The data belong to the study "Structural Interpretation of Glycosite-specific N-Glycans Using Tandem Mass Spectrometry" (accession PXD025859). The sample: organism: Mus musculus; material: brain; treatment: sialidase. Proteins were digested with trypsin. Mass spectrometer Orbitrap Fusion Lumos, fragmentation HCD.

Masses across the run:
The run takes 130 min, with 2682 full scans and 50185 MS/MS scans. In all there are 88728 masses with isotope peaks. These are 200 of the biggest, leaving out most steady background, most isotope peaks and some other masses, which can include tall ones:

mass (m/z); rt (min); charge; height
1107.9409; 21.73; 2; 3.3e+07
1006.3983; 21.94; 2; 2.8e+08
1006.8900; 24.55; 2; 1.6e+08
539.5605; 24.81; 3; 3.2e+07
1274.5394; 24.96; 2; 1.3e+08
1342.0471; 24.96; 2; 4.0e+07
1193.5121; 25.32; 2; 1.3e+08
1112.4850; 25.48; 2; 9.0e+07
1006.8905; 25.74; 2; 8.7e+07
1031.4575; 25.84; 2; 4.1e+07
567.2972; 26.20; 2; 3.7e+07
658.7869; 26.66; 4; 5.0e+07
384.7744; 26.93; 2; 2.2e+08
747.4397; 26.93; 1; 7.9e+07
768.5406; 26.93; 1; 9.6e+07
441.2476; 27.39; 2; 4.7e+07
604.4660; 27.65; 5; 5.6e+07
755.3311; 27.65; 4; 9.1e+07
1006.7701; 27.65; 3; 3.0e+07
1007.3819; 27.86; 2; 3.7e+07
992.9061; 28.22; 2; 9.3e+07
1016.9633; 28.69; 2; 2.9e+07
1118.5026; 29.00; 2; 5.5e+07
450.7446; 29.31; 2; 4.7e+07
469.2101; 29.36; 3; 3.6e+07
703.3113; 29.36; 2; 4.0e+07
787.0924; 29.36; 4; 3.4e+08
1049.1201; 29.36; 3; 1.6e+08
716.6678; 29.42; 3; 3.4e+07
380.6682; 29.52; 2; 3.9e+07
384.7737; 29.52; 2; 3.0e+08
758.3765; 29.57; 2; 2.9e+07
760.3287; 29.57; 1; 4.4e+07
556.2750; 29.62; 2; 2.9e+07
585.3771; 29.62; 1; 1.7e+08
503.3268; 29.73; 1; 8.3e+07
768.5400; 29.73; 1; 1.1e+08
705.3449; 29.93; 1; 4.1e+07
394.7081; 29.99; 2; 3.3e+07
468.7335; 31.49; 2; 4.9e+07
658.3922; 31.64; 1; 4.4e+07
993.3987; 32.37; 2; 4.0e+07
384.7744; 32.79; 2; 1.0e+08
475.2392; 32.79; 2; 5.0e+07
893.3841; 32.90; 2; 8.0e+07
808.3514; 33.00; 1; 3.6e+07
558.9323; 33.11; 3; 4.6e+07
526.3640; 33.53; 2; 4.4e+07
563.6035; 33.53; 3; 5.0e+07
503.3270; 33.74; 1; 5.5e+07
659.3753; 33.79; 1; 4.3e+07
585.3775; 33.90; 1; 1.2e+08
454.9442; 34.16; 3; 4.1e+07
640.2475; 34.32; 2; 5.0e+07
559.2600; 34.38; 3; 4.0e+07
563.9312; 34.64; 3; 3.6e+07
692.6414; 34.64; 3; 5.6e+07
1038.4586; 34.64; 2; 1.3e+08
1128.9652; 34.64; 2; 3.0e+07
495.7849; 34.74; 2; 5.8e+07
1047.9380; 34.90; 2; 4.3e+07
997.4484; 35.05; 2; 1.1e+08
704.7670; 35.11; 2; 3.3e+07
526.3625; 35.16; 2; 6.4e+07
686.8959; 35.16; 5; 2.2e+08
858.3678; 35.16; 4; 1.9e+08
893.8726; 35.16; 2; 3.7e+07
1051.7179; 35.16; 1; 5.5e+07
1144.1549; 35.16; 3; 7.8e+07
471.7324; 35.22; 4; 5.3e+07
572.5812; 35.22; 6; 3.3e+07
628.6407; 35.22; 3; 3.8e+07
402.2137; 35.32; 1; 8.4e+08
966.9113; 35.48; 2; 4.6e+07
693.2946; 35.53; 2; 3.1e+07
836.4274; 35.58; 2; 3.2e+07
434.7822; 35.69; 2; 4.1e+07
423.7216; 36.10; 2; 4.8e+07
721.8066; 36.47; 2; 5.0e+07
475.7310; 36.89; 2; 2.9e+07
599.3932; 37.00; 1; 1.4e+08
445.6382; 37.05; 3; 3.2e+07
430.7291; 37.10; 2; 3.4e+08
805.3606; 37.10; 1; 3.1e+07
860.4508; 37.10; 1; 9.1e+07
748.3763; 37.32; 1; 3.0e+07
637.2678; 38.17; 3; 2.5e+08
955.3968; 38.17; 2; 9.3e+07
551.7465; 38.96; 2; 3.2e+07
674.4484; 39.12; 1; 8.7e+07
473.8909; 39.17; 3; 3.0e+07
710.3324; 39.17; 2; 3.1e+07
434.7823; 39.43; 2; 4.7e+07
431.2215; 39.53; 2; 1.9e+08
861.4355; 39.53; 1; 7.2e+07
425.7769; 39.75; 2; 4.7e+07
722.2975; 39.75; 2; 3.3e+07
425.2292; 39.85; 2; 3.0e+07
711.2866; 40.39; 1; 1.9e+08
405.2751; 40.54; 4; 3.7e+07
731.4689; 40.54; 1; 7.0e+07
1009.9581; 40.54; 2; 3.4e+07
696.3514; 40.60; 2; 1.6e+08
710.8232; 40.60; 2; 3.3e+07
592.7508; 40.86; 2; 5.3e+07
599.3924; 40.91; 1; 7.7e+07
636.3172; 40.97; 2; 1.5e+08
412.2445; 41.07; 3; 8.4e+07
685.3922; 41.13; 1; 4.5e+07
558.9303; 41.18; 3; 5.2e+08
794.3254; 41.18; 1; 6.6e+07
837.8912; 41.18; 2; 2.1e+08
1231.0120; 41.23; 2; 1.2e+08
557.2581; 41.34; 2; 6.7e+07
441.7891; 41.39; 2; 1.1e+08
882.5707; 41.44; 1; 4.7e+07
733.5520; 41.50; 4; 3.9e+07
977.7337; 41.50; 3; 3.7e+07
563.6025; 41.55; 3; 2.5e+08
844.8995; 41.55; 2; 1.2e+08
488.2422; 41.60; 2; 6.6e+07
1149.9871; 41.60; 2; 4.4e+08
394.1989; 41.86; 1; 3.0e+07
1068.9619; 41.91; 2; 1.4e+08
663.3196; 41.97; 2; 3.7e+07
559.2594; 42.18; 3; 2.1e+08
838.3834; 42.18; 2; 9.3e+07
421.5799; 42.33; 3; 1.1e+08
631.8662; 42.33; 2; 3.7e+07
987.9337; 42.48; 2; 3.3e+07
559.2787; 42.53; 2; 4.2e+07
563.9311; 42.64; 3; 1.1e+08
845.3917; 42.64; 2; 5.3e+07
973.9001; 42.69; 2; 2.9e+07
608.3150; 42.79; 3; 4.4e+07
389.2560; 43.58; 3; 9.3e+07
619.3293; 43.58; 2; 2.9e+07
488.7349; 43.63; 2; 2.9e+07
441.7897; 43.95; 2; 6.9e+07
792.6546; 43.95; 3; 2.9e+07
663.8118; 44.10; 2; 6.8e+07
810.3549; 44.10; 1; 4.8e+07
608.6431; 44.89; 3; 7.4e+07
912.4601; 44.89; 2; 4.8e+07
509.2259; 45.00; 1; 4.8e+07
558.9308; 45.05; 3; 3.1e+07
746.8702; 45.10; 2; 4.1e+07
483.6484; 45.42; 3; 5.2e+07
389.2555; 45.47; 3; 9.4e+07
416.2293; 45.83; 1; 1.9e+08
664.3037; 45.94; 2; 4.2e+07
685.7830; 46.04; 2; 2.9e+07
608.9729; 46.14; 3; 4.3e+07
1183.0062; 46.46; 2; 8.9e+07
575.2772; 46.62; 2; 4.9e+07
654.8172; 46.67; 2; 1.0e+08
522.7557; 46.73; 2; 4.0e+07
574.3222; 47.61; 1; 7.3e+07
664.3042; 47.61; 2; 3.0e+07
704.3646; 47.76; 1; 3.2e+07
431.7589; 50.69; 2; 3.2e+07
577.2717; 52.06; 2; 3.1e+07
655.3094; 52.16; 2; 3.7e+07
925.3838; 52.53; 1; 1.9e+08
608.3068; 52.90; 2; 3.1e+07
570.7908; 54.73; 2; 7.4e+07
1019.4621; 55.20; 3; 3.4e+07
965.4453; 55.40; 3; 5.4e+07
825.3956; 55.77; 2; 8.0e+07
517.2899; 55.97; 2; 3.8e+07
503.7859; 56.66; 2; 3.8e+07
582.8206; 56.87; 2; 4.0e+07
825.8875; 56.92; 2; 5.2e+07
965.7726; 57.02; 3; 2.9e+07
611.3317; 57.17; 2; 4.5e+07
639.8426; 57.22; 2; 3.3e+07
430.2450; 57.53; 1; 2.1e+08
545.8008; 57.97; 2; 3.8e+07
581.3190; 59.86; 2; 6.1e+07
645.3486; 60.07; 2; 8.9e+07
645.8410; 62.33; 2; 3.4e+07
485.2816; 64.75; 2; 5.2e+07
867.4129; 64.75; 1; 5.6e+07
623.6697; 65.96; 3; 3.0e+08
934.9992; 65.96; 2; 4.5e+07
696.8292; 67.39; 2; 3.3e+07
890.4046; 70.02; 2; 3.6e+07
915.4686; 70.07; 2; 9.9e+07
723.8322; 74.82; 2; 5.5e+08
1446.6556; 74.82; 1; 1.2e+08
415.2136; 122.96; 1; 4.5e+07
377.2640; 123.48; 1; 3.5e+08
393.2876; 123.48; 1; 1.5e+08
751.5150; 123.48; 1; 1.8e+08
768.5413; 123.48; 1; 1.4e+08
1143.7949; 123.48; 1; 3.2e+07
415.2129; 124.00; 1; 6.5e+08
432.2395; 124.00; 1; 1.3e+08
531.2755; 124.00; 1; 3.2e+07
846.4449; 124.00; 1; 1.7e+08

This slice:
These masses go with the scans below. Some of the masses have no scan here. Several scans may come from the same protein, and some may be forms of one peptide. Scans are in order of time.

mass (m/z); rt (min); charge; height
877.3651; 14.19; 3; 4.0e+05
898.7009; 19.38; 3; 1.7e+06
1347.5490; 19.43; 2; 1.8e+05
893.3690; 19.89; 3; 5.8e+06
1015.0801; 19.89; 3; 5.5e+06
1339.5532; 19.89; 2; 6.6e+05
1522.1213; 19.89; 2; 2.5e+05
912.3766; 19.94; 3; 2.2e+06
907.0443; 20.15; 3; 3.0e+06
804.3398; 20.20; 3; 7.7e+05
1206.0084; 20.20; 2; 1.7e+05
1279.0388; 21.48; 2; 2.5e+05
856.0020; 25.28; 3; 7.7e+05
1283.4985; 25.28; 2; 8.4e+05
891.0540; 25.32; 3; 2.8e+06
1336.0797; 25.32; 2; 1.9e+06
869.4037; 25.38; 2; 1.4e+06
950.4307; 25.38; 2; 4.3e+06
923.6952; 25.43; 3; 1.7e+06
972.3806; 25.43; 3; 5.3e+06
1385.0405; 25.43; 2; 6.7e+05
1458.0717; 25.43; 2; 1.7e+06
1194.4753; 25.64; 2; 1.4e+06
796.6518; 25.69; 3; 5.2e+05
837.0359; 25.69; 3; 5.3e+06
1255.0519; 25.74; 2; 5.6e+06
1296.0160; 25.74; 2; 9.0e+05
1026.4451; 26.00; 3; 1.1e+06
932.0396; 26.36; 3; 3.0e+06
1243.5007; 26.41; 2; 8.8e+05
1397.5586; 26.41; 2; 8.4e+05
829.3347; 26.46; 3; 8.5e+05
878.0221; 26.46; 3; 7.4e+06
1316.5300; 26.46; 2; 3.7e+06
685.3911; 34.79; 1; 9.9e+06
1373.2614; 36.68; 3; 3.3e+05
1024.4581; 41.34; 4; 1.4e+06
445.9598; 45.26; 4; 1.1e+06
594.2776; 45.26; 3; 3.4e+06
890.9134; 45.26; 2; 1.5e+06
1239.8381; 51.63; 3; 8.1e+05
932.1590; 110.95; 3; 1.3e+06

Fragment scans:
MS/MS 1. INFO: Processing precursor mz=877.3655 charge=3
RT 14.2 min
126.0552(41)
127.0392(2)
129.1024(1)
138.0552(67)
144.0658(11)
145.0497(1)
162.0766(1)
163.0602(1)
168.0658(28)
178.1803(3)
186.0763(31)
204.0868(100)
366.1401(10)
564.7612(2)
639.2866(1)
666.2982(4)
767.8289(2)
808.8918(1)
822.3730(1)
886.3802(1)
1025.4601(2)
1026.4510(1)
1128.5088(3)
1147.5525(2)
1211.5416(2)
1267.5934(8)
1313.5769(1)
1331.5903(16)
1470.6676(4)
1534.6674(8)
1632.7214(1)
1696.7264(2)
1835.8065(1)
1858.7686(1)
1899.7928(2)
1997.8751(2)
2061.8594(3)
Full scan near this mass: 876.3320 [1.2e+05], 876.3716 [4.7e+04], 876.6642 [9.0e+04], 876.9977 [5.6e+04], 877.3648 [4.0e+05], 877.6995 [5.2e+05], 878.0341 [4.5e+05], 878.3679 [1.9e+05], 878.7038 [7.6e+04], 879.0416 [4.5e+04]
Peak labels: none made
Match: no reliable match

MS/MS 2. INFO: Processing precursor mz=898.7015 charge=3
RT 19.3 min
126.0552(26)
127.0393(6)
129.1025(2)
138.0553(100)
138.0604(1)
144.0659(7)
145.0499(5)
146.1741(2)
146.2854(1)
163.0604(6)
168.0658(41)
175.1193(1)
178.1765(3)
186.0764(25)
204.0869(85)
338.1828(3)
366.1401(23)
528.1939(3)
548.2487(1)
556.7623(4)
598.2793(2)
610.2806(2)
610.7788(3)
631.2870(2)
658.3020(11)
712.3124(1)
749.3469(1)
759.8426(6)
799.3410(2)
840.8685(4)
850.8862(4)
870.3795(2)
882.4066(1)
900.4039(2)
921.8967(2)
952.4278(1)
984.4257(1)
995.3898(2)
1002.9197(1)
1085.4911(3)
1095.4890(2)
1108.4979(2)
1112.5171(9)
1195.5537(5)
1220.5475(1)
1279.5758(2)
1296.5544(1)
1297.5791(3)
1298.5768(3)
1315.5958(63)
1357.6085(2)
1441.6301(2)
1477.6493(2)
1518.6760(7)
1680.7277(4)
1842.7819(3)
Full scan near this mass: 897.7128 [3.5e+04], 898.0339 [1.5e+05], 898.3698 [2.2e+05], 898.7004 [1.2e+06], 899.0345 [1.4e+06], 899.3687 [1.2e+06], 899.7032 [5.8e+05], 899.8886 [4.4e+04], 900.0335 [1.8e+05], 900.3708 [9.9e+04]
Peak labels: {"y1 +R": 175.1193, "y2 +Y": 338.1828, "y5 +NME": 712.3124, "y6 +S": 799.3410, "y7 +A": 870.3795, "y8 +N": 984.4257, "oxonium HexNAc fragment": 138.0553, "oxonium HexNAc fragment": 144.0659, "oxonium HexNAc-2H2O": 168.0658, "oxonium HexNAc-H2O": 186.0764, "oxonium HexNAc": 204.0869, "oxonium HexHexNAc": 366.1401, "oxonium Hex2HexNAc": 528.1939, "Y0++": 556.7623, "Y1++": 658.3020, "Y2++": 759.8426, "Y3++": 840.8685, "Y4++": 921.8967, "Y5++": 1002.9197, "Y0": 1112.5171, "Y1": 1315.5958, "Y2": 1518.6760, "Y3": 1680.7277, "Y4": 1842.7819}
Match: KNASNMEYR, glycosylated (about 1582 Da of glycan, composition uncertain) (prob. 90%)
Source protein: Neuroplastin (Nptn, P97300)

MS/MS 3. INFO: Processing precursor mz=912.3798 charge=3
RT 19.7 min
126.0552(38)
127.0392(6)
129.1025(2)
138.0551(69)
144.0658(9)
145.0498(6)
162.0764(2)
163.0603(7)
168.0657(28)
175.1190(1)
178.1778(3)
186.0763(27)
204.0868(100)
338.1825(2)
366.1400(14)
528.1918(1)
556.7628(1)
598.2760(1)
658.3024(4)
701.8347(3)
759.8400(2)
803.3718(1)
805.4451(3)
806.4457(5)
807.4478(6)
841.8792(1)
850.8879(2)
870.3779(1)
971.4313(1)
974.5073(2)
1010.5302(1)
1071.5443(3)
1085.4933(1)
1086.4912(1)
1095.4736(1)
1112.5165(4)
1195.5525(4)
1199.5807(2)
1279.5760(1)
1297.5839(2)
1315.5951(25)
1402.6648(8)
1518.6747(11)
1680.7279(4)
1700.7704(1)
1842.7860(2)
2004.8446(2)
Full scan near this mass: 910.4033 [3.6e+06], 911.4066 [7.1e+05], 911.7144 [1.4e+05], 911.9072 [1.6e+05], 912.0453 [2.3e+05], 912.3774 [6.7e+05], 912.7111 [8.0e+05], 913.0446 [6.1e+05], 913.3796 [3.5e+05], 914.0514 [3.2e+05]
Peak labels: {"y1 +R": 175.1190, "y2 +Y": 338.1825, "y4 +ME": 598.2760, "y7 +ASN": 870.3779, "oxonium HexNAc fragment": 138.0551, "oxonium HexNAc fragment": 144.0658, "oxonium HexNAc-2H2O": 168.0657, "oxonium HexNAc-H2O": 186.0763, "oxonium HexNAc": 204.0868, "oxonium HexHexNAc": 366.1400, "oxonium Hex2HexNAc": 528.1918, "Y0++": 556.7628, "Y1++": 658.3024, "Y2++": 759.8400, "Y0": 1112.5165, "Y1": 1315.5951, "Y2": 1518.6747, "Y3": 1680.7279, "Y4": 1842.7860, "Y5": 2004.8446}
Match: KNASNMEYR plus an N-glycan near 1623 Da; its composition is open (prob. 90%)
Source protein: Neuroplastin (Nptn, P97300)

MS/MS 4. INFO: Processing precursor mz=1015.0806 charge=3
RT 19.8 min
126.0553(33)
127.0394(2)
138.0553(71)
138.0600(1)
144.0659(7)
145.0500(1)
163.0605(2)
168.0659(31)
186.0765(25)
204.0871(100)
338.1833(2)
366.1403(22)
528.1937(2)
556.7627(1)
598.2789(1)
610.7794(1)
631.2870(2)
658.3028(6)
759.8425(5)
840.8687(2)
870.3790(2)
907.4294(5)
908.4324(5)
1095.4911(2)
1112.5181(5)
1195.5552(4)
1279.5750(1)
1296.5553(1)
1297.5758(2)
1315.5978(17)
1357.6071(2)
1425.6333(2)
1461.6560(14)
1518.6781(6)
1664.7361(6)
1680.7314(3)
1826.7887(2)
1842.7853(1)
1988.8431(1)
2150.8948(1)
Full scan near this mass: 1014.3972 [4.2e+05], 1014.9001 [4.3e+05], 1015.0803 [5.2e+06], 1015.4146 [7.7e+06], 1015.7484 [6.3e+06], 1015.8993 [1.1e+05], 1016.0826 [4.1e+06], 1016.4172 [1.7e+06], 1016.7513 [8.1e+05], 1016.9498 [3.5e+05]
Peak labels: {"y2 +YR": 338.1833, "y7": 870.3790, "oxonium HexNAc fragment": 138.0553, "oxonium HexNAc fragment": 144.0659, "oxonium HexNAc-2H2O": 168.0659, "oxonium HexNAc-H2O": 186.0765, "oxonium HexNAc": 204.0871, "oxonium HexHexNAc": 366.1403, "oxonium Hex2HexNAc": 528.1937, "Y0++": 556.7627, "Y1++": 658.3028, "Y2++": 759.8425, "Y3++": 840.8687, "Y0": 1112.5181, "Y1": 1315.5978, "Y1+Fuc": 1461.6560, "Y2": 1518.6781, "Y2+Fuc": 1664.7361, "Y3": 1680.7314, "Y4": 1842.7853}
Match: KN[+1930.6923]ASNMEYR (prob. 90%)
Source protein: Neuroplastin (Nptn, P97300)

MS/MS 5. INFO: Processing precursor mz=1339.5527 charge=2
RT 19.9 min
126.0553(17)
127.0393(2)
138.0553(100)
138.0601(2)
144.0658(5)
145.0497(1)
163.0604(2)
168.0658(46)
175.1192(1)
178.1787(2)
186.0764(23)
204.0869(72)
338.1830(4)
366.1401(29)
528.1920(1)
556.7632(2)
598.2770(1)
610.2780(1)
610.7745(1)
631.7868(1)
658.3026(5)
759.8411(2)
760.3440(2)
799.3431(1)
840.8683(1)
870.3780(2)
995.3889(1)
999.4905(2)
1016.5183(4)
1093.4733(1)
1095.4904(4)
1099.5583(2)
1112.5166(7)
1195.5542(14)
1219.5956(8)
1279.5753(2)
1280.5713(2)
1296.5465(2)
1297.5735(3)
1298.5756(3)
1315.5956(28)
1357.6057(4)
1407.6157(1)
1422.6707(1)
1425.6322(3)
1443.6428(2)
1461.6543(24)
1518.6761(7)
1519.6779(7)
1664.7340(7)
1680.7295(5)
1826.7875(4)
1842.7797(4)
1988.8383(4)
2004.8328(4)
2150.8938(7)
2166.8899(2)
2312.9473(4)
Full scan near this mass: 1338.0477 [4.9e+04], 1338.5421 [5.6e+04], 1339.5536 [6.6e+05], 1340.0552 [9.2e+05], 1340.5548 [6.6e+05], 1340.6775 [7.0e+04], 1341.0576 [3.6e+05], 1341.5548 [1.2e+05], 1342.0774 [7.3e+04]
Peak labels: {"y1 +R": 175.1192, "y2 +Y": 338.1830, "y6": 799.3431, "y7 +A": 870.3780, "oxonium HexNAc fragment": 138.0553, "oxonium HexNAc fragment": 144.0658, "oxonium HexNAc-2H2O": 168.0658, "oxonium HexNAc-H2O": 186.0764, "oxonium HexNAc": 204.0869, "oxonium HexHexNAc": 366.1401, "oxonium Hex2HexNAc": 528.1920, "Y0++": 556.7632, "Y1++": 658.3026, "Y2++": 759.8411, "Y3++": 840.8683, "Y0": 1112.5166, "Y1": 1315.5956, "Y1+Fuc": 1461.6543, "Y2": 1518.6761, "Y2+Fuc": 1664.7340, "Y3": 1680.7295, "Y4": 1842.7797, "Y5": 2004.8328, "Y2++ isotope": 760.3440, "Y2 isotope": 1519.6779}
Match: KNASNMEYR, glycosylated (about 1566 Da of glycan, composition uncertain) (prob. 90%)
Source protein: Neuroplastin (Nptn, P97300)

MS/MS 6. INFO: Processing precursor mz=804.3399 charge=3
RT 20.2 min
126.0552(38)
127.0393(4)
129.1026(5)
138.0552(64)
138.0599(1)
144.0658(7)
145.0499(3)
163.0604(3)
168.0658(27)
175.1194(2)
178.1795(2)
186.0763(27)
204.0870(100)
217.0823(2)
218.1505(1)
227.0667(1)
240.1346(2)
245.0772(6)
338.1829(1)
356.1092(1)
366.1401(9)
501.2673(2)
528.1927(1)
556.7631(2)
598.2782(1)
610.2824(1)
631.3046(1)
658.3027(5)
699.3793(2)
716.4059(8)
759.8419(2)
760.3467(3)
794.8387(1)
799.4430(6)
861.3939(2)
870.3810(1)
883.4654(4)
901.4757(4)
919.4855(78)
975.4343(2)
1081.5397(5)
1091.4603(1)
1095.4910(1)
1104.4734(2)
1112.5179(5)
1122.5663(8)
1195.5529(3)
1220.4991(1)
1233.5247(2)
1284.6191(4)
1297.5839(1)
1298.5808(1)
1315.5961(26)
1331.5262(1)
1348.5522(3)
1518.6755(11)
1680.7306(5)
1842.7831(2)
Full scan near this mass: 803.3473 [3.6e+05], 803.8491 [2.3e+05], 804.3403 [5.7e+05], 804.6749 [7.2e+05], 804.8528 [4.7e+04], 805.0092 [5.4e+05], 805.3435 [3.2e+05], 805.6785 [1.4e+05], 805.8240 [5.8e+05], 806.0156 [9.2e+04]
Peak labels: {"y1 +R": 175.1194, "y2 +Y": 338.1829, "y7": 870.3810, "oxonium HexNAc fragment": 138.0552, "oxonium HexNAc fragment": 144.0658, "oxonium HexNAc-2H2O": 168.0658, "oxonium HexNAc-H2O": 186.0763, "oxonium HexNAc": 204.0870, "oxonium HexHexNAc": 366.1401, "oxonium Hex2HexNAc": 528.1927, "Y0++": 556.7631, "Y1++": 658.3027, "Y2++": 759.8419, "Y0": 1112.5179, "Y1": 1315.5961, "Y2": 1518.6755, "Y3": 1680.7306, "Y4": 1842.7831, "Y2++ isotope": 760.3467}
Match: KN[+1298.4760]ASNMEYR (prob. 90%)
Source protein: Neuroplastin (Nptn, P97300)

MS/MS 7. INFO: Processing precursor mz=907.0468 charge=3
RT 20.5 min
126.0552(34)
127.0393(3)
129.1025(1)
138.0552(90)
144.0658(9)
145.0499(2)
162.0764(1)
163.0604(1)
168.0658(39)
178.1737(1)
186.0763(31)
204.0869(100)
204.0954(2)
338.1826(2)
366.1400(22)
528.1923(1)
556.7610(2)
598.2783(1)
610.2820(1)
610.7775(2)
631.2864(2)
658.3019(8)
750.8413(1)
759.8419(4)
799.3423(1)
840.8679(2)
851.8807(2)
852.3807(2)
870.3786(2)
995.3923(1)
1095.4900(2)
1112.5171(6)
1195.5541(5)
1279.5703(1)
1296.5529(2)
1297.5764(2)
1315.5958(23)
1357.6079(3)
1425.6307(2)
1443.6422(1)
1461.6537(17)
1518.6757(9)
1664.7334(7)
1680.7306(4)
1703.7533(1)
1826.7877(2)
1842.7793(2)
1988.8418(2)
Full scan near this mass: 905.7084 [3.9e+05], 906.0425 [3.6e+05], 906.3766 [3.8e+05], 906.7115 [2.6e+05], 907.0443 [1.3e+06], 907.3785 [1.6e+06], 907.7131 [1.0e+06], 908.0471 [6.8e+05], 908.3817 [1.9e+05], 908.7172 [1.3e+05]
Peak labels: {"y2 +YR": 338.1826, "y6": 799.3423, "y7 +A": 870.3786, "y7-H2O": 852.3807, "oxonium HexNAc fragment": 138.0552, "oxonium HexNAc fragment": 144.0658, "oxonium HexNAc-2H2O": 168.0658, "oxonium HexNAc-H2O": 186.0763, "oxonium HexNAc": 204.0869, "oxonium HexHexNAc": 366.1400, "oxonium Hex2HexNAc": 528.1923, "Y0++": 556.7610, "Y1++": 658.3019, "Y2++": 759.8419, "Y3++": 840.8679, "Y0": 1112.5171, "Y1": 1315.5958, "Y1+Fuc": 1461.6537, "Y2": 1518.6757, "Y2+Fuc": 1664.7334, "Y3": 1680.7306, "Y4": 1842.7793}
Match: KNASNMEYR carrying about 1607 Da of N-glycan of unsettled composition (prob. 90%)
Source protein: Neuroplastin (Nptn, P97300)

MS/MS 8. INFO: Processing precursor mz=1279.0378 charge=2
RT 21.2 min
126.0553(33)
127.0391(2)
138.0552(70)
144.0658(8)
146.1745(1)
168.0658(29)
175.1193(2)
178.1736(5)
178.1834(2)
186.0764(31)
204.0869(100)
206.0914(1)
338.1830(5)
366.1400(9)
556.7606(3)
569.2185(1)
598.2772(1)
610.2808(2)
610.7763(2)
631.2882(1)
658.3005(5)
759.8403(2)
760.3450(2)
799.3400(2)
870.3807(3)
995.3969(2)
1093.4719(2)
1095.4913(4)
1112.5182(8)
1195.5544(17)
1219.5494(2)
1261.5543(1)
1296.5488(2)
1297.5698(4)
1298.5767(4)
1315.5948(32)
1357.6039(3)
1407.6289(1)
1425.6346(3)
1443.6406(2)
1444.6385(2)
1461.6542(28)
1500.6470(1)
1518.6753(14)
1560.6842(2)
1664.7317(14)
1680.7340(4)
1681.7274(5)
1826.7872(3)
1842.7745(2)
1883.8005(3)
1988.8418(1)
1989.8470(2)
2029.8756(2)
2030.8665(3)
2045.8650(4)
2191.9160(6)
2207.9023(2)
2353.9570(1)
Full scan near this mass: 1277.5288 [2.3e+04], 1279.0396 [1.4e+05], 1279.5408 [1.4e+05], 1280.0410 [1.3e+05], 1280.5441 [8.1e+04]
Peak labels: {"y1 +R": 175.1193, "y2 +Y": 338.1830, "y6": 799.3400, "y7 +A": 870.3807, "oxonium HexNAc fragment": 138.0552, "oxonium HexNAc fragment": 144.0658, "oxonium HexNAc-2H2O": 168.0658, "oxonium HexNAc-H2O": 186.0764, "oxonium HexNAc": 204.0869, "oxonium HexHexNAc": 366.1400, "Y0++": 556.7606, "Y1++": 658.3005, "Y2++": 759.8403, "Y0": 1112.5182, "Y1": 1315.5948, "Y1+Fuc": 1461.6542, "Y2": 1518.6753, "Y2+Fuc": 1664.7317, "Y3": 1680.7340, "Y4": 1842.7745, "Y2++ isotope": 760.3450, "Y3 isotope": 1681.7274}
Match: KNASNMEYR carrying about 1445 Da of N-glycan of unsettled composition (prob. 90%)
Source protein: Neuroplastin (Nptn, P97300)

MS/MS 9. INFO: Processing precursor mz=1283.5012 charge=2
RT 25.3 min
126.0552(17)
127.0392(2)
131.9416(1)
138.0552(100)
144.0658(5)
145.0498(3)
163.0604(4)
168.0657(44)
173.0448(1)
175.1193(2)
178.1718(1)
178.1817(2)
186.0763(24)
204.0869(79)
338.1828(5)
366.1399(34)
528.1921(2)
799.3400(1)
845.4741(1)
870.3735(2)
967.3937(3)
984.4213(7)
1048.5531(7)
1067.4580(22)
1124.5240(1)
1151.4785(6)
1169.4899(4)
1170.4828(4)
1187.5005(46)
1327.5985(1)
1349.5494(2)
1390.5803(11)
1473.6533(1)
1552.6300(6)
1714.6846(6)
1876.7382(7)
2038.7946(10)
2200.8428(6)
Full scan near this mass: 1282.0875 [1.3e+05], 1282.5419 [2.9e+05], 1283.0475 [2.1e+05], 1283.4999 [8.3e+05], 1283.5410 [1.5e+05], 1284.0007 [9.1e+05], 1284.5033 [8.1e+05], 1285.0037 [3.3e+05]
Peak labels: {"y1 +R": 175.1193, "y2 +Y": 338.1828, "y6": 799.3400, "y7 +A": 870.3735, "oxonium HexNAc fragment": 138.0552, "oxonium HexNAc fragment": 144.0658, "oxonium HexNAc-2H2O": 168.0657, "oxonium HexNAc-H2O": 186.0763, "oxonium HexNAc": 204.0869, "oxonium HexHexNAc": 366.1399, "oxonium Hex2HexNAc": 528.1921, "Y0": 984.4213, "Y1": 1187.5005, "Y2": 1390.5803, "Y3": 1552.6300, "Y4": 1714.6846, "Y5": 1876.7382}
Match: NASNMEYR plus an N-glycan near 1582 Da; its composition is open (prob. 90%)
Source protein: Neuroplastin (Nptn, P97300)

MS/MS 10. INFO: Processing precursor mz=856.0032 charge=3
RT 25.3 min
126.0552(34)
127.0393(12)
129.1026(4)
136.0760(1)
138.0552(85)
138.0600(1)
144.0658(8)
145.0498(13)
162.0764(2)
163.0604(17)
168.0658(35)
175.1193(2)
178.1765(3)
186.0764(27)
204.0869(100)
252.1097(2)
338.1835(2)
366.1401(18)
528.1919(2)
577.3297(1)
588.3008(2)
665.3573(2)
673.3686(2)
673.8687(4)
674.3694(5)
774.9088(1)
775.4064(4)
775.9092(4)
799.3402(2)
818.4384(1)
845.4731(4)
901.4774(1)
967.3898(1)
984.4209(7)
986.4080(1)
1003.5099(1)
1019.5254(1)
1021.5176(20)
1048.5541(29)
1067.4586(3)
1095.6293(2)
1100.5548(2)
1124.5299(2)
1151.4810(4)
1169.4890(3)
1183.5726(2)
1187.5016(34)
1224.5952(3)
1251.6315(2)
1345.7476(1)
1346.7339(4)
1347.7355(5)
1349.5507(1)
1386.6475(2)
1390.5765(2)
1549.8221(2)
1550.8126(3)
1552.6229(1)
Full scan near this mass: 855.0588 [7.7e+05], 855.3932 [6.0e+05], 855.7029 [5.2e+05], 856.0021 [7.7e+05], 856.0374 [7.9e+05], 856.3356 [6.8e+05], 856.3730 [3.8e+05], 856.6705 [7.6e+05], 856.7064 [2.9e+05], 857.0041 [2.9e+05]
Peak labels: {"y1 +R": 175.1193, "y2 +Y": 338.1835, "y6": 799.3402, "oxonium HexNAc fragment": 138.0552, "oxonium HexNAc fragment": 144.0658, "oxonium HexNAc-2H2O": 168.0658, "oxonium HexNAc-H2O": 186.0764, "oxonium HexNAc": 204.0869, "oxonium HexHexNAc": 366.1401, "oxonium Hex2HexNAc": 528.1919, "Y0": 984.4209, "Y1": 1187.5016, "Y2": 1390.5765, "Y3": 1552.6229, "Y immonium": 136.0760}
Match: NASNMEYR carrying about 1582 Da of N-glycan of unsettled composition (prob. 90%)
Source protein: Neuroplastin (Nptn, P97300)

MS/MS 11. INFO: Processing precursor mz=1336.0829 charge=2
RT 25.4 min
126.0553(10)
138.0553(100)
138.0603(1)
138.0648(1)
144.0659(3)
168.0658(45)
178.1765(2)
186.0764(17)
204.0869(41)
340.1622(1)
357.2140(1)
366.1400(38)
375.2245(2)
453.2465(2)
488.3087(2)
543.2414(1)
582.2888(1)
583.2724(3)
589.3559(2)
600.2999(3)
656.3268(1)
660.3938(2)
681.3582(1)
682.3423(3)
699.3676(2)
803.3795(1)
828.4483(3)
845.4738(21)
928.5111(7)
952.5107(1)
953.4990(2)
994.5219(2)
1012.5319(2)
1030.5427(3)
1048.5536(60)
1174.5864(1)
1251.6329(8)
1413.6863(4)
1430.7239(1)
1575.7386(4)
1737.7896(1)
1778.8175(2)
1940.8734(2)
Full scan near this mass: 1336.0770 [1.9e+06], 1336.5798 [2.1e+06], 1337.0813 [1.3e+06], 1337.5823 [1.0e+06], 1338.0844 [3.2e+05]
Peak labels: {"y3 +EVK": 375.2245, "y4 +I": 488.3087, "y5 +T": 589.3559, "y6 +A": 660.3938, "b6": 600.2999, "b7 +V": 699.3676, "y3-H2O": 357.2140, "b4-H2O": 340.1622, "b5-H2O": 453.2465, "b6-H2O": 582.2888, "b6-NH3": 583.2724, "b7-H2O": 681.3582, "b7-NH3": 682.3423, "oxonium HexNAc fragment": 138.0553, "oxonium HexNAc fragment": 144.0659, "oxonium HexNAc-2H2O": 168.0658, "oxonium HexNAc-H2O": 186.0764, "oxonium HexNAc": 204.0869, "oxonium HexHexNAc": 366.1400, "Y0": 845.4738, "Y1": 1048.5536, "Y2": 1251.6329, "Y3": 1413.6863, "Y4": 1575.7386, "Y5": 1737.7896}
Match: ANATIEVK carrying about 1826 Da of N-glycan of unsettled composition (prob. 90%)
Source protein: Neuroplastin (Nptn, P97300)

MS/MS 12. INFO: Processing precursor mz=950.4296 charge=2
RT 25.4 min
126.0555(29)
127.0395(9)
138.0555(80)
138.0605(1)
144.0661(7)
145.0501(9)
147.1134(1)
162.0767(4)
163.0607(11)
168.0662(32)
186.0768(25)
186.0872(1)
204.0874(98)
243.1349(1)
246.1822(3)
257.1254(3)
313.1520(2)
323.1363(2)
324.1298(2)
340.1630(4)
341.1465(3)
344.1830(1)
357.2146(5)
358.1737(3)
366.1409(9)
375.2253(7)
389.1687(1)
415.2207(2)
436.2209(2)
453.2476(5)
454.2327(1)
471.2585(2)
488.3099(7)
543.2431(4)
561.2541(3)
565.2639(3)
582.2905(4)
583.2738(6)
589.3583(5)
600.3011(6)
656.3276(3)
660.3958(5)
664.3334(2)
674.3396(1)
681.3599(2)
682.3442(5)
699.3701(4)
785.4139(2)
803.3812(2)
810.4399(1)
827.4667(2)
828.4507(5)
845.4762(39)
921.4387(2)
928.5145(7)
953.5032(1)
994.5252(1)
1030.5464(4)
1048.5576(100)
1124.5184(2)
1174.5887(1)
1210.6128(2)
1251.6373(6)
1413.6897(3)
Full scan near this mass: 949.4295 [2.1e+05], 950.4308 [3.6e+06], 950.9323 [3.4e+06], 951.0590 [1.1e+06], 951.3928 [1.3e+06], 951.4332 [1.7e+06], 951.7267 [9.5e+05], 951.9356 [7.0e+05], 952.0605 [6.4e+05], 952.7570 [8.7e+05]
Peak labels: {"y1 +K": 147.1134, "y2 +V": 246.1822, "y3 +E": 375.2253, "y4 +I": 488.3099, "y5 +T": 589.3583, "y6 +A": 660.3958, "b2 +AN": 186.0872, "b3 +A": 257.1254, "b4 +T": 358.1737, "b5 +I": 471.2585, "b6 +E": 600.3011, "b7 +V": 699.3701, "y3-H2O": 357.2146, "b4-H2O": 340.1630, "b4-NH3": 341.1465, "b5-H2O": 453.2476, "b5-NH3": 454.2327, "b6-H2O": 582.2905, "b6-NH3": 583.2738, "b7-H2O": 681.3599, "b7-NH3": 682.3442, "oxonium HexNAc fragment": 138.0555, "oxonium HexNAc fragment": 144.0661, "oxonium HexNAc-2H2O": 168.0662, "oxonium HexNAc-H2O": 186.0768, "oxonium HexNAc": 204.0874, "oxonium HexHexNAc": 366.1409, "Y0": 845.4762, "Y1": 1048.5576, "Y2": 1251.6373, "Y3": 1413.6897, "IE internal": 243.1349, "TIE internal": 344.1830, "ATIE internal": 415.2207}
Match: AN[+1054.3700]ATIEVK (prob. 90%)
Source protein: Neuroplastin (Nptn, P97300)

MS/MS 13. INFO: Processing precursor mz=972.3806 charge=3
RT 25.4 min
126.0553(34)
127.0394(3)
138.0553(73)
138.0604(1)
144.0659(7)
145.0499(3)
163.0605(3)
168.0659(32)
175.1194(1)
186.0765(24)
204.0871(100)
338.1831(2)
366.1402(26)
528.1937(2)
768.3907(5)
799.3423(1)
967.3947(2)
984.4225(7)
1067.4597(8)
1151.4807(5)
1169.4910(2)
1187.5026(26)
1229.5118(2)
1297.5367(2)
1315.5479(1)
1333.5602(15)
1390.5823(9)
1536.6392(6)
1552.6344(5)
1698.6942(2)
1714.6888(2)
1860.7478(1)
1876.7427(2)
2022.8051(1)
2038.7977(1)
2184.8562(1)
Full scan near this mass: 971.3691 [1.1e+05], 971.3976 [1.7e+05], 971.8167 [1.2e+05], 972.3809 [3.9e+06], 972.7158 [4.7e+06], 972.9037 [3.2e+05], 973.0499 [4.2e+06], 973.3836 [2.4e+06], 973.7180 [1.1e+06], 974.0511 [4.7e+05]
Peak labels: {"y1 +R": 175.1194, "y2 +Y": 338.1831, "y6": 799.3423, "oxonium HexNAc fragment": 138.0553, "oxonium HexNAc fragment": 144.0659, "oxonium HexNAc-2H2O": 168.0659, "oxonium HexNAc-H2O": 186.0765, "oxonium HexNAc": 204.0871, "oxonium HexHexNAc": 366.1402, "oxonium Hex2HexNAc": 528.1937, "Y0": 984.4225, "Y1": 1187.5026, "Y1+Fuc": 1333.5602, "Y2": 1390.5823, "Y2+Fuc": 1536.6392, "Y3": 1552.6344, "Y4": 1714.6888, "Y5": 1876.7427}
Match: N[+1930.6923]ASNMEYR (prob. 90%)
Source protein: Neuroplastin (Nptn, P97300)

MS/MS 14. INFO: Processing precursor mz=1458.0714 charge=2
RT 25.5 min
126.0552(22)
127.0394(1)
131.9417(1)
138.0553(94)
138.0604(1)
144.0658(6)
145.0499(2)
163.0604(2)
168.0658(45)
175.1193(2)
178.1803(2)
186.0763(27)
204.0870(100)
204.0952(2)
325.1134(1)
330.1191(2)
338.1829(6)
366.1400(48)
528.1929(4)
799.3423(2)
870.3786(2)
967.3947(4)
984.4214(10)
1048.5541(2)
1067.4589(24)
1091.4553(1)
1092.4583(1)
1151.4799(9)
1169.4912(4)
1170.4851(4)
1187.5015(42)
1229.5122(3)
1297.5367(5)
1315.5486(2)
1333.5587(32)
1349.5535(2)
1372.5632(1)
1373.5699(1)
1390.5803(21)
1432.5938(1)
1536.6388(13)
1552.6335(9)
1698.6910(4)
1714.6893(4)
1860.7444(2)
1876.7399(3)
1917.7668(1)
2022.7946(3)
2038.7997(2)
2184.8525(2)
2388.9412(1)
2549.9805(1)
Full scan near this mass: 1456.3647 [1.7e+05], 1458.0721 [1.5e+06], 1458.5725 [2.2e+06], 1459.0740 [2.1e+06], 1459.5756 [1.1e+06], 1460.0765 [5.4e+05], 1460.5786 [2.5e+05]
Peak labels: {"y1 +R": 175.1193, "y2 +Y": 338.1829, "y6": 799.3423, "y7 +A": 870.3786, "oxonium HexNAc fragment": 138.0553, "oxonium HexNAc fragment": 144.0658, "oxonium HexNAc-2H2O": 168.0658, "oxonium HexNAc-H2O": 186.0763, "oxonium HexNAc": 204.0870, "oxonium HexHexNAc": 366.1400, "oxonium Hex2HexNAc": 528.1929, "Y0": 984.4214, "Y1": 1187.5015, "Y1+Fuc": 1333.5587, "Y2": 1390.5803, "Y2+Fuc": 1536.6388, "Y3": 1552.6335, "Y4": 1714.6893, "Y5": 1876.7399}
Match: NASNMEYR, glycosylated (about 1931 Da of glycan, composition uncertain) (prob. 90%)
Source protein: Neuroplastin (Nptn, P97300)

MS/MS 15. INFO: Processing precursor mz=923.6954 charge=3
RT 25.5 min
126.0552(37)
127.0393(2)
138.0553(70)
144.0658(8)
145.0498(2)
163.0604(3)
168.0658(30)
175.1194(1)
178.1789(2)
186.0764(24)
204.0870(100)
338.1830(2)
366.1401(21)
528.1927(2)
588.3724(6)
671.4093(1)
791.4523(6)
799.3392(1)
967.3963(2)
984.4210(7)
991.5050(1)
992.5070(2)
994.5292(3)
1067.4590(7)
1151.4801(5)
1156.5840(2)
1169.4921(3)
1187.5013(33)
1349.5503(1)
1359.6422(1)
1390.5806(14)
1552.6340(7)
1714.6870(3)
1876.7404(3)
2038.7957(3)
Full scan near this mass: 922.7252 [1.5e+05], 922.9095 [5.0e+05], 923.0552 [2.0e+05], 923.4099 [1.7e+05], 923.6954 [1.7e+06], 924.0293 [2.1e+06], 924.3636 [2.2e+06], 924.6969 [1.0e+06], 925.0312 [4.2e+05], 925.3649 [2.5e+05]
Peak labels: {"y1 +R": 175.1194, "y2 +Y": 338.1830, "y6": 799.3392, "oxonium HexNAc fragment": 138.0553, "oxonium HexNAc fragment": 144.0658, "oxonium HexNAc-2H2O": 168.0658, "oxonium HexNAc-H2O": 186.0764, "oxonium HexNAc": 204.0870, "oxonium HexHexNAc": 366.1401, "oxonium Hex2HexNAc": 528.1927, "Y0": 984.4210, "Y1": 1187.5013, "Y2": 1390.5806, "Y3": 1552.6340, "Y4": 1714.6870, "Y5": 1876.7404}
Match: N[+1784.6344]ASNMEYR (prob. 90%)
Source protein: Neuroplastin (Nptn, P97300)

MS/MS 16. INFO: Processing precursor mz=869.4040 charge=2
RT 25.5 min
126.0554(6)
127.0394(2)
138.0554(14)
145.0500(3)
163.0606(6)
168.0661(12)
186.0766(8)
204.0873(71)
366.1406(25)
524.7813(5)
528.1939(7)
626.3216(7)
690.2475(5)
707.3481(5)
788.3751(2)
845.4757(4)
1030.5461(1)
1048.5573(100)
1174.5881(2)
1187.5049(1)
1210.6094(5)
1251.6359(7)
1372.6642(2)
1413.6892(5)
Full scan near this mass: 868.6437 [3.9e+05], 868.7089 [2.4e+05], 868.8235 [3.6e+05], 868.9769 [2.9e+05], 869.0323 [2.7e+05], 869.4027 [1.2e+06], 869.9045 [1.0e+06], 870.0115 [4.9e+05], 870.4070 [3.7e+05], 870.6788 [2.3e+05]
Peak labels: none made
Match: unknown

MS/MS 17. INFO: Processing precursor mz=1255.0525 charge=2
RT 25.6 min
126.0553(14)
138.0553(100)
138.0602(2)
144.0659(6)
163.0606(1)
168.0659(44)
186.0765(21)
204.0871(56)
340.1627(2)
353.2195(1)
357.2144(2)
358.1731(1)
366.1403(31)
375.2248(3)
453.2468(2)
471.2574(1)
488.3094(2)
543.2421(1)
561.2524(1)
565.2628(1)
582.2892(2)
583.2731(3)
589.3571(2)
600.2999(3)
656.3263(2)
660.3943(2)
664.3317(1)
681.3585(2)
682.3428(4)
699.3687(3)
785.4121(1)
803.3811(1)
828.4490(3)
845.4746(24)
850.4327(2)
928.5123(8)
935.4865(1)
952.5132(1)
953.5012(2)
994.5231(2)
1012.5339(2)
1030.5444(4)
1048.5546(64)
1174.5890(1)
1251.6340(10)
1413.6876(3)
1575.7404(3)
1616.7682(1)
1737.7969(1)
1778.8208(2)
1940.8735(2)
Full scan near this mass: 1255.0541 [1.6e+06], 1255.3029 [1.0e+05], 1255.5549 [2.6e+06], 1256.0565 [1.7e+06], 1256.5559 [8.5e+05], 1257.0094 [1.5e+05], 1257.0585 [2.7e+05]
Peak labels: {"y3 +EVK": 375.2248, "y4 +I": 488.3094, "y5 +T": 589.3571, "y6 +A": 660.3943, "b4": 358.1731, "b5 +I": 471.2574, "b6 +E": 600.2999, "b7 +V": 699.3687, "y3-H2O": 357.2144, "b4-H2O": 340.1627, "b5-H2O": 453.2468, "b6-H2O": 582.2892, "b6-NH3": 583.2731, "b7-H2O": 681.3585, "b7-NH3": 682.3428, "oxonium HexNAc fragment": 138.0553, "oxonium HexNAc fragment": 144.0659, "oxonium HexNAc-2H2O": 168.0659, "oxonium HexNAc-H2O": 186.0765, "oxonium HexNAc": 204.0871, "oxonium HexHexNAc": 366.1403, "Y0": 845.4746, "Y1": 1048.5546, "Y2": 1251.6340, "Y3": 1413.6876, "Y4": 1575.7404, "Y5": 1737.7969}
Match: AN[+1663.6082]ATIEVK (prob. 90%)
Source protein: Neuroplastin (Nptn, P97300)

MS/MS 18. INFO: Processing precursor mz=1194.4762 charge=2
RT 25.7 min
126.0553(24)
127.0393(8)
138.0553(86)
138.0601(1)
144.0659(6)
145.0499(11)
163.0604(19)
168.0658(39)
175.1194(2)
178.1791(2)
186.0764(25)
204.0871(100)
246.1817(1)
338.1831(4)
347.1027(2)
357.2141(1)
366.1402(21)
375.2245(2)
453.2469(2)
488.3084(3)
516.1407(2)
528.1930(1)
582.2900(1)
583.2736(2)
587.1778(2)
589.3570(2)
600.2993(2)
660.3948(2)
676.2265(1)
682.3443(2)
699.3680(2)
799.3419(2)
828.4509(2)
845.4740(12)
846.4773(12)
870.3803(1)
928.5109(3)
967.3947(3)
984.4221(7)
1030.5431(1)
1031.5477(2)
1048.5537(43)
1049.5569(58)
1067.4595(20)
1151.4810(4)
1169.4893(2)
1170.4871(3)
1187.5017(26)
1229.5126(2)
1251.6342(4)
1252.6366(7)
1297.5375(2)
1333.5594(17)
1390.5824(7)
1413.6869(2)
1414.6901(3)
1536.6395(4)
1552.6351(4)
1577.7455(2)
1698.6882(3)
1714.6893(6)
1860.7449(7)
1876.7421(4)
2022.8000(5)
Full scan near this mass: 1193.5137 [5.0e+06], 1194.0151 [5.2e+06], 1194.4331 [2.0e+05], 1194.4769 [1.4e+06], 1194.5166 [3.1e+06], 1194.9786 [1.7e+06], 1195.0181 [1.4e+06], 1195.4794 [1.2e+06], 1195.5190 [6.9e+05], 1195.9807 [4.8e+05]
Peak labels: {"y1 +R": 175.1194, "y2 +Y": 338.1831, "y6": 799.3419, "y7 +A": 870.3803, "oxonium HexNAc fragment": 138.0553, "oxonium HexNAc fragment": 144.0659, "oxonium HexNAc-2H2O": 168.0658, "oxonium HexNAc-H2O": 186.0764, "oxonium HexNAc": 204.0871, "oxonium HexHexNAc": 366.1402, "oxonium Hex2HexNAc": 528.1930, "Y0": 984.4221, "Y1": 1187.5017, "Y1+Fuc": 1333.5594, "Y2": 1390.5824, "Y2+Fuc": 1536.6395, "Y3": 1552.6351, "Y4": 1714.6893, "Y5": 1876.7421}
Match: NASNMEYR plus an N-glycan near 1404 Da; its composition is open (prob. 90%)
Source protein: Neuroplastin (Nptn, P97300)

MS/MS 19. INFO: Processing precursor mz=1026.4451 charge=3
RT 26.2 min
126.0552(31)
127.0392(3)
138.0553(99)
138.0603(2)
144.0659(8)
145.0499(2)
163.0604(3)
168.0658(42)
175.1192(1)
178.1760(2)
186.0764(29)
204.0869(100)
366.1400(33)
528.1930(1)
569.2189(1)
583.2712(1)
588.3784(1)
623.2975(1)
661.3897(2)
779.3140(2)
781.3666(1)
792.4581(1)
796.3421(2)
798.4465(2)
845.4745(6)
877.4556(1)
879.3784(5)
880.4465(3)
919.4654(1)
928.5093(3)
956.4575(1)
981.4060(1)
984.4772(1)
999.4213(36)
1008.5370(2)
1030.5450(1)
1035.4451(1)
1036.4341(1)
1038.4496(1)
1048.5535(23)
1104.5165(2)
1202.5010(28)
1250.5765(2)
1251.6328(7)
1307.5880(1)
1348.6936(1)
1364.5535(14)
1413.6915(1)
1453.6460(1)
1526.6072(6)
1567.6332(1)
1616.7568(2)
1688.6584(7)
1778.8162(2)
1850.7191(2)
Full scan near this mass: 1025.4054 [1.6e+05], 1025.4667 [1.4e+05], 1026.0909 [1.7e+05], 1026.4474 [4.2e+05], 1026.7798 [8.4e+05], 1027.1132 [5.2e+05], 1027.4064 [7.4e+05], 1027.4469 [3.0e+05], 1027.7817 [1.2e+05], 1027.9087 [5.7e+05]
Peak labels: none made
Match: none found

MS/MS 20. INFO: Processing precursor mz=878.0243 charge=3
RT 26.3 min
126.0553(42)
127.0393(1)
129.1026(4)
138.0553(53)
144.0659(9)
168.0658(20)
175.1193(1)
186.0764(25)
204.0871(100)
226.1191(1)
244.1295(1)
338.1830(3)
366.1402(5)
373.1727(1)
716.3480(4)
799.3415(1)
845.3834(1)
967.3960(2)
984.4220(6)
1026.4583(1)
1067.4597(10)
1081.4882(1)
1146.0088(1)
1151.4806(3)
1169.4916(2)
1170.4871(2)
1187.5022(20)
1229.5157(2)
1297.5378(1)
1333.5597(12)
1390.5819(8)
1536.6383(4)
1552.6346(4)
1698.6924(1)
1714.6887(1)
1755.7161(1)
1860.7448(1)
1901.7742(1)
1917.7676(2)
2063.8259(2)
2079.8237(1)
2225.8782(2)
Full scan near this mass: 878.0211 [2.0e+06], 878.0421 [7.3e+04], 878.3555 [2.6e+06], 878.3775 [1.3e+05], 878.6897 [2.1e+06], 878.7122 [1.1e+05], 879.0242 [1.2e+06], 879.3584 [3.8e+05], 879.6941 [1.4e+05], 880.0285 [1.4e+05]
Peak labels: {"y1 +R": 175.1193, "y2 +Y": 338.1830, "y6": 799.3415, "oxonium HexNAc fragment": 138.0553, "oxonium HexNAc fragment": 144.0659, "oxonium HexNAc-2H2O": 168.0658, "oxonium HexNAc-H2O": 186.0764, "oxonium HexNAc": 204.0871, "oxonium HexHexNAc": 366.1402, "Y0": 984.4220, "Y1": 1187.5022, "Y1+Fuc": 1333.5597, "Y2": 1390.5819, "Y2+Fuc": 1536.6383, "Y3": 1552.6346, "Y4": 1714.6887}
Match: NASNMEYR, glycosylated (about 1648 Da of glycan, composition uncertain) (prob. 90%)
Source protein: Neuroplastin (Nptn, P97300)

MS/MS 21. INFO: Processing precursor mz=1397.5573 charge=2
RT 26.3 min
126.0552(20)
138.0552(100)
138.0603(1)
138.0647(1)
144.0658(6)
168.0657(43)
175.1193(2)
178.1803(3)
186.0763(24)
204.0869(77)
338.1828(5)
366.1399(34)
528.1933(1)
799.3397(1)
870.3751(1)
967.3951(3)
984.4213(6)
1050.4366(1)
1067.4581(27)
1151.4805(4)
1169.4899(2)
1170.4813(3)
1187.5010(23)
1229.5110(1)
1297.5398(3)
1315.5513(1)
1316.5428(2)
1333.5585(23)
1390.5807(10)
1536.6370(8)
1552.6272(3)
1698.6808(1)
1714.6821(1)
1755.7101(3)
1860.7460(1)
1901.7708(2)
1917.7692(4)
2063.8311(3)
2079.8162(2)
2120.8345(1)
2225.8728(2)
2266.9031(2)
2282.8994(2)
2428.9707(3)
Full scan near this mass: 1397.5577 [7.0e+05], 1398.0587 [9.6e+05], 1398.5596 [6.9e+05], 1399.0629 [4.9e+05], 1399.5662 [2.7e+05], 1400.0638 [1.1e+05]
Peak labels: {"y1 +R": 175.1193, "y2 +Y": 338.1828, "y6": 799.3397, "y7 +A": 870.3751, "oxonium HexNAc fragment": 138.0552, "oxonium HexNAc fragment": 144.0658, "oxonium HexNAc-2H2O": 168.0657, "oxonium HexNAc-H2O": 186.0763, "oxonium HexNAc": 204.0869, "oxonium HexHexNAc": 366.1399, "oxonium Hex2HexNAc": 528.1933, "Y0": 984.4213, "Y1": 1187.5010, "Y1+Fuc": 1333.5585, "Y2": 1390.5807, "Y2+Fuc": 1536.6370, "Y3": 1552.6272, "Y4": 1714.6821}
Match: NASNMEYR plus an N-glycan near 1810 Da; its composition is open (prob. 90%)
Source protein: Neuroplastin (Nptn, P97300)

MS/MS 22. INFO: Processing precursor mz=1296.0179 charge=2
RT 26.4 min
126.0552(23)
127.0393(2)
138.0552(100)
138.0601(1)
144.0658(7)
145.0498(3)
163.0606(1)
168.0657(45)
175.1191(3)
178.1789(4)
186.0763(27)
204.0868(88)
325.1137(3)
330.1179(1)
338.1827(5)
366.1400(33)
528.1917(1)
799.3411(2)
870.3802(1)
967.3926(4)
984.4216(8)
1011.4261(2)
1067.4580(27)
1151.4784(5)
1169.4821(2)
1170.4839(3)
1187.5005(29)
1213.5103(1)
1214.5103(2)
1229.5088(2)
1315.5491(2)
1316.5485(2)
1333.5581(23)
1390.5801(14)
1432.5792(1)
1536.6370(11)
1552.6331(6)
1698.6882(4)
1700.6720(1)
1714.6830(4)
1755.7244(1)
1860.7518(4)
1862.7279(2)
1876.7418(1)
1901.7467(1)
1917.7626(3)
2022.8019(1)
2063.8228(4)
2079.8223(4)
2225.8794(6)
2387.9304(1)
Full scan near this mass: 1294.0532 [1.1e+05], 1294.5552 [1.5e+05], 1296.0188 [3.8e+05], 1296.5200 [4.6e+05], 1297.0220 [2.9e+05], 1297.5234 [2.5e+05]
Peak labels: {"y1 +R": 175.1191, "y2 +Y": 338.1827, "y6": 799.3411, "y7 +A": 870.3802, "oxonium HexNAc fragment": 138.0552, "oxonium HexNAc fragment": 144.0658, "oxonium HexNAc-2H2O": 168.0657, "oxonium HexNAc-H2O": 186.0763, "oxonium HexNAc": 204.0868, "oxonium HexHexNAc": 366.1400, "oxonium Hex2HexNAc": 528.1917, "Y0": 984.4216, "Y1": 1187.5005, "Y1+Fuc": 1333.5581, "Y2": 1390.5801, "Y2+Fuc": 1536.6370, "Y3": 1552.6331, "Y4": 1714.6830, "Y5": 1876.7418}
Match: NASNMEYR carrying about 1607 Da of N-glycan of unsettled composition (prob. 90%)
Source protein: Neuroplastin (Nptn, P97300)

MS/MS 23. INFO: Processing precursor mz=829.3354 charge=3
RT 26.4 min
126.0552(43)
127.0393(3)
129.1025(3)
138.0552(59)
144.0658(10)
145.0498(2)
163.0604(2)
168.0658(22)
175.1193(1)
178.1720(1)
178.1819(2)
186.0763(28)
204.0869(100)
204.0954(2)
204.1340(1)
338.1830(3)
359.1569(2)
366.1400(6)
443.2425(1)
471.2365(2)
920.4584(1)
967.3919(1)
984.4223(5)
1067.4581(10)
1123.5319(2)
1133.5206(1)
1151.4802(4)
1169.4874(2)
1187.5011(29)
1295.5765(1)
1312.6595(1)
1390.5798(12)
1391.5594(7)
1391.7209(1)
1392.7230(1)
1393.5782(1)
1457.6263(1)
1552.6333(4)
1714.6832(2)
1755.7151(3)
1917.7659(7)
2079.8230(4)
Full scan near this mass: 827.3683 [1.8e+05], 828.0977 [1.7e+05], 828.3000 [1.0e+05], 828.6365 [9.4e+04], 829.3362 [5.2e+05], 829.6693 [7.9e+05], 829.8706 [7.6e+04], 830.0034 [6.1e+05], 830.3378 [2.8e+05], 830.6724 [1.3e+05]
Peak labels: {"y1 +R": 175.1193, "y2 +Y": 338.1830, "oxonium HexNAc fragment": 138.0552, "oxonium HexNAc fragment": 144.0658, "oxonium HexNAc-2H2O": 168.0658, "oxonium HexNAc-H2O": 186.0763, "oxonium HexNAc": 204.0869, "oxonium HexHexNAc": 366.1400, "Y0": 984.4223, "Y1": 1187.5011, "Y2": 1390.5798, "Y3": 1552.6333, "Y4": 1714.6832}
Match: N[+1501.5553]ASNMEYR (prob. 90%)
Source protein: Neuroplastin (Nptn, P97300)

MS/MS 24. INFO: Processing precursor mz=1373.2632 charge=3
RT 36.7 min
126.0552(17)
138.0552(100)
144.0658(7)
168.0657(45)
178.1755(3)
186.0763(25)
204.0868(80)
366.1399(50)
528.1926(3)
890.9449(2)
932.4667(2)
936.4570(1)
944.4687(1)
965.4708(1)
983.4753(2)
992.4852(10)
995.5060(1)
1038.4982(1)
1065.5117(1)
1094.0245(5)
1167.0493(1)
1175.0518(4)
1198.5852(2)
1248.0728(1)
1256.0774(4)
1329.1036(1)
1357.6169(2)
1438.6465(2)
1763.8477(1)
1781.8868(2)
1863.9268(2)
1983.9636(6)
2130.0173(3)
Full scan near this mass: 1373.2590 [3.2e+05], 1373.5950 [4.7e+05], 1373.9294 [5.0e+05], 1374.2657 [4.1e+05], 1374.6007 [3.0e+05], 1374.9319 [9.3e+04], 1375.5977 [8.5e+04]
Peak labels: none made
Match: unidentified

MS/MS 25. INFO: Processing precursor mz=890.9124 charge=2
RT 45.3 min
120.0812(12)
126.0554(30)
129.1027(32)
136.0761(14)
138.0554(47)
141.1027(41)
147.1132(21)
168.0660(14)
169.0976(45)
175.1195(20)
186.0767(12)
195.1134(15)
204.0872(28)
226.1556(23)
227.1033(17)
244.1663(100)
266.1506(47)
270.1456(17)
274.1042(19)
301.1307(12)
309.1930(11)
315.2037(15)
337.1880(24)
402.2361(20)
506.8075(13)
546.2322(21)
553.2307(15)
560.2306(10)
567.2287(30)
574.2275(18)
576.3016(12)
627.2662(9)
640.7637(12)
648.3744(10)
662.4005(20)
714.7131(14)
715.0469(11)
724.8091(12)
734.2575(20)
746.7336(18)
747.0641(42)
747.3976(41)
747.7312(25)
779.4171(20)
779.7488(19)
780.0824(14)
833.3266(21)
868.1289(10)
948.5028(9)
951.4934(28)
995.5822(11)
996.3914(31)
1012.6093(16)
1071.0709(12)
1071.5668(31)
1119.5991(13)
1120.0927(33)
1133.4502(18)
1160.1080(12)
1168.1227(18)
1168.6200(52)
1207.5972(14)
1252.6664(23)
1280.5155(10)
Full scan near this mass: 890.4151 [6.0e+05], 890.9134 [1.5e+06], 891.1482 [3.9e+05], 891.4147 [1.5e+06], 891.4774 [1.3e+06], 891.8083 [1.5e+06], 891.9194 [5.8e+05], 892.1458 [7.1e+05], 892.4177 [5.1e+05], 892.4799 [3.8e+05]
Peak labels: {"y1 +K": 147.1132, "y2 +P": 244.1663, "y3 +A": 315.2037, "y4 +S": 402.2361, "y6 +FV": 648.3744, "y8 +YH": 948.5028, "y10 +C[+57.0215]V": 1207.5972, "b3 +SGE": 274.1042, "b5 +YH": 574.2275, "b6 +C[+57.0215]": 734.2575, "b7 +V": 833.3266, "b8 +Y": 996.3914, "b9 +H": 1133.4502, "b9++": 567.2287, "b10 +F": 1280.5155, "b10++": 640.7637, "y1-H2O": 129.1027, "y2-H2O": 226.1556, "b12-H2O++": 724.8091, "a5": 546.2322, "YHC[+57.0215]V internal": 560.2306, "F immonium": 120.0812, "Y immonium": 136.0761}
Match: SGEYHC[+57.0215]VYHFVSAPK (prob. 99%)
Source protein: Neuroplastin (Nptn, P97300)

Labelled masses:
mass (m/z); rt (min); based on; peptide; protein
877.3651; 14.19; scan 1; no label; -
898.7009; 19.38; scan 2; KNASNMEYR plus an N-glycan near 1582 Da; its composition is open; Nptn
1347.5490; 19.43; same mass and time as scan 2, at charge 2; KNASNMEYR with an N-glycan of about 1582 Da, composition not settled; Nptn
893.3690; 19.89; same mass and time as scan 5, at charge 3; KNASNMEYR plus an N-glycan near 1566 Da; its composition is open; Nptn
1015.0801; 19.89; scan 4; KN[+1930.6923]ASNMEYR; Nptn
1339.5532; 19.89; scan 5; KNASNMEYR with an N-glycan of about 1566 Da, composition not settled; Nptn
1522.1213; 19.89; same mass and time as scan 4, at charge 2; KN[+1930.6923]ASNMEYR; Nptn
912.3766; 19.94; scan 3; KNASNMEYR carrying about 1623 Da of N-glycan of unsettled composition; Nptn
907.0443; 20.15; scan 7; KNASNMEYR plus an N-glycan near 1607 Da; its composition is open; Nptn
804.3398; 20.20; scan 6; KN[+1298.4760]ASNMEYR; Nptn
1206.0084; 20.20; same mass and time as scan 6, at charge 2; KN[+1298.4760]ASNMEYR; Nptn
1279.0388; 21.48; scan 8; KNASNMEYR plus an N-glycan near 1445 Da; its composition is open; Nptn
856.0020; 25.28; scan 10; NASNMEYR, glycosylated (about 1582 Da of glycan, composition uncertain); Nptn
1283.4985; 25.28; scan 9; NASNMEYR plus an N-glycan near 1582 Da; its composition is open; Nptn
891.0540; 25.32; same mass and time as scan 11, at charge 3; ANATIEVK plus an N-glycan near 1826 Da; its composition is open; Nptn
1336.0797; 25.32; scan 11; ANATIEVK carrying about 1826 Da of N-glycan of unsettled composition; Nptn
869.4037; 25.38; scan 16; no label; -
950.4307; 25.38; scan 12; AN[+1054.3700]ATIEVK; Nptn
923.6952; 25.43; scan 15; N[+1784.6344]ASNMEYR; Nptn
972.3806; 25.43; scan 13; N[+1930.6923]ASNMEYR; Nptn
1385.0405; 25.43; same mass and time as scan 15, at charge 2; N[+1784.6344]ASNMEYR; Nptn
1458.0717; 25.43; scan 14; NASNMEYR with an N-glycan of about 1931 Da, composition not settled; Nptn
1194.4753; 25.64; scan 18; NASNMEYR carrying about 1404 Da of N-glycan of unsettled composition; Nptn
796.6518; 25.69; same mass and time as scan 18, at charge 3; NASNMEYR carrying about 1404 Da of N-glycan of unsettled composition; Nptn
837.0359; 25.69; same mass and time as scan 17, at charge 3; AN[+1663.6082]ATIEVK; Nptn
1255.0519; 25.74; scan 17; AN[+1663.6082]ATIEVK; Nptn
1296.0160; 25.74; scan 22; NASNMEYR plus an N-glycan near 1607 Da; its composition is open; Nptn
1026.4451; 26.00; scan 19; no label; -
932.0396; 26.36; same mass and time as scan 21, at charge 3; NASNMEYR carrying about 1810 Da of N-glycan of unsettled composition; Nptn
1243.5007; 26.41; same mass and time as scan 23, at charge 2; N[+1501.5553]ASNMEYR; Nptn
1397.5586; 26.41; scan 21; NASNMEYR plus an N-glycan near 1810 Da; its composition is open; Nptn
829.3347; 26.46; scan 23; N[+1501.5553]ASNMEYR; Nptn
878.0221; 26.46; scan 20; NASNMEYR carrying about 1648 Da of N-glycan of unsettled composition; Nptn
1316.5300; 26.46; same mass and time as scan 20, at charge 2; NASNMEYR with an N-glycan of about 1648 Da, composition not settled; Nptn
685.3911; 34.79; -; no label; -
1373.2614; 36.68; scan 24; no label; -
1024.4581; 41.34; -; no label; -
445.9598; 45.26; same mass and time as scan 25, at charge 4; SGEYHC[+57.0215]VYHFVSAPK; Nptn
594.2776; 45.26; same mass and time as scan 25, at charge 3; SGEYHC[+57.0215]VYHFVSAPK; Nptn
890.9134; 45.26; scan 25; SGEYHC[+57.0215]VYHFVSAPK; Nptn
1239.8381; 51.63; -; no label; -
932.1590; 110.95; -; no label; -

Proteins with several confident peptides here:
- Scans 2, 3, 4, 5, 6, 7, 8, 9, 10, 11, 12, 13, 14, 15, 17, 18, 20, 21, 22, 23 and 25: 4 peptides of Neuroplastin (Nptn, P97300). These scans cover residues 195-203 and 212-234 of its 397 residues.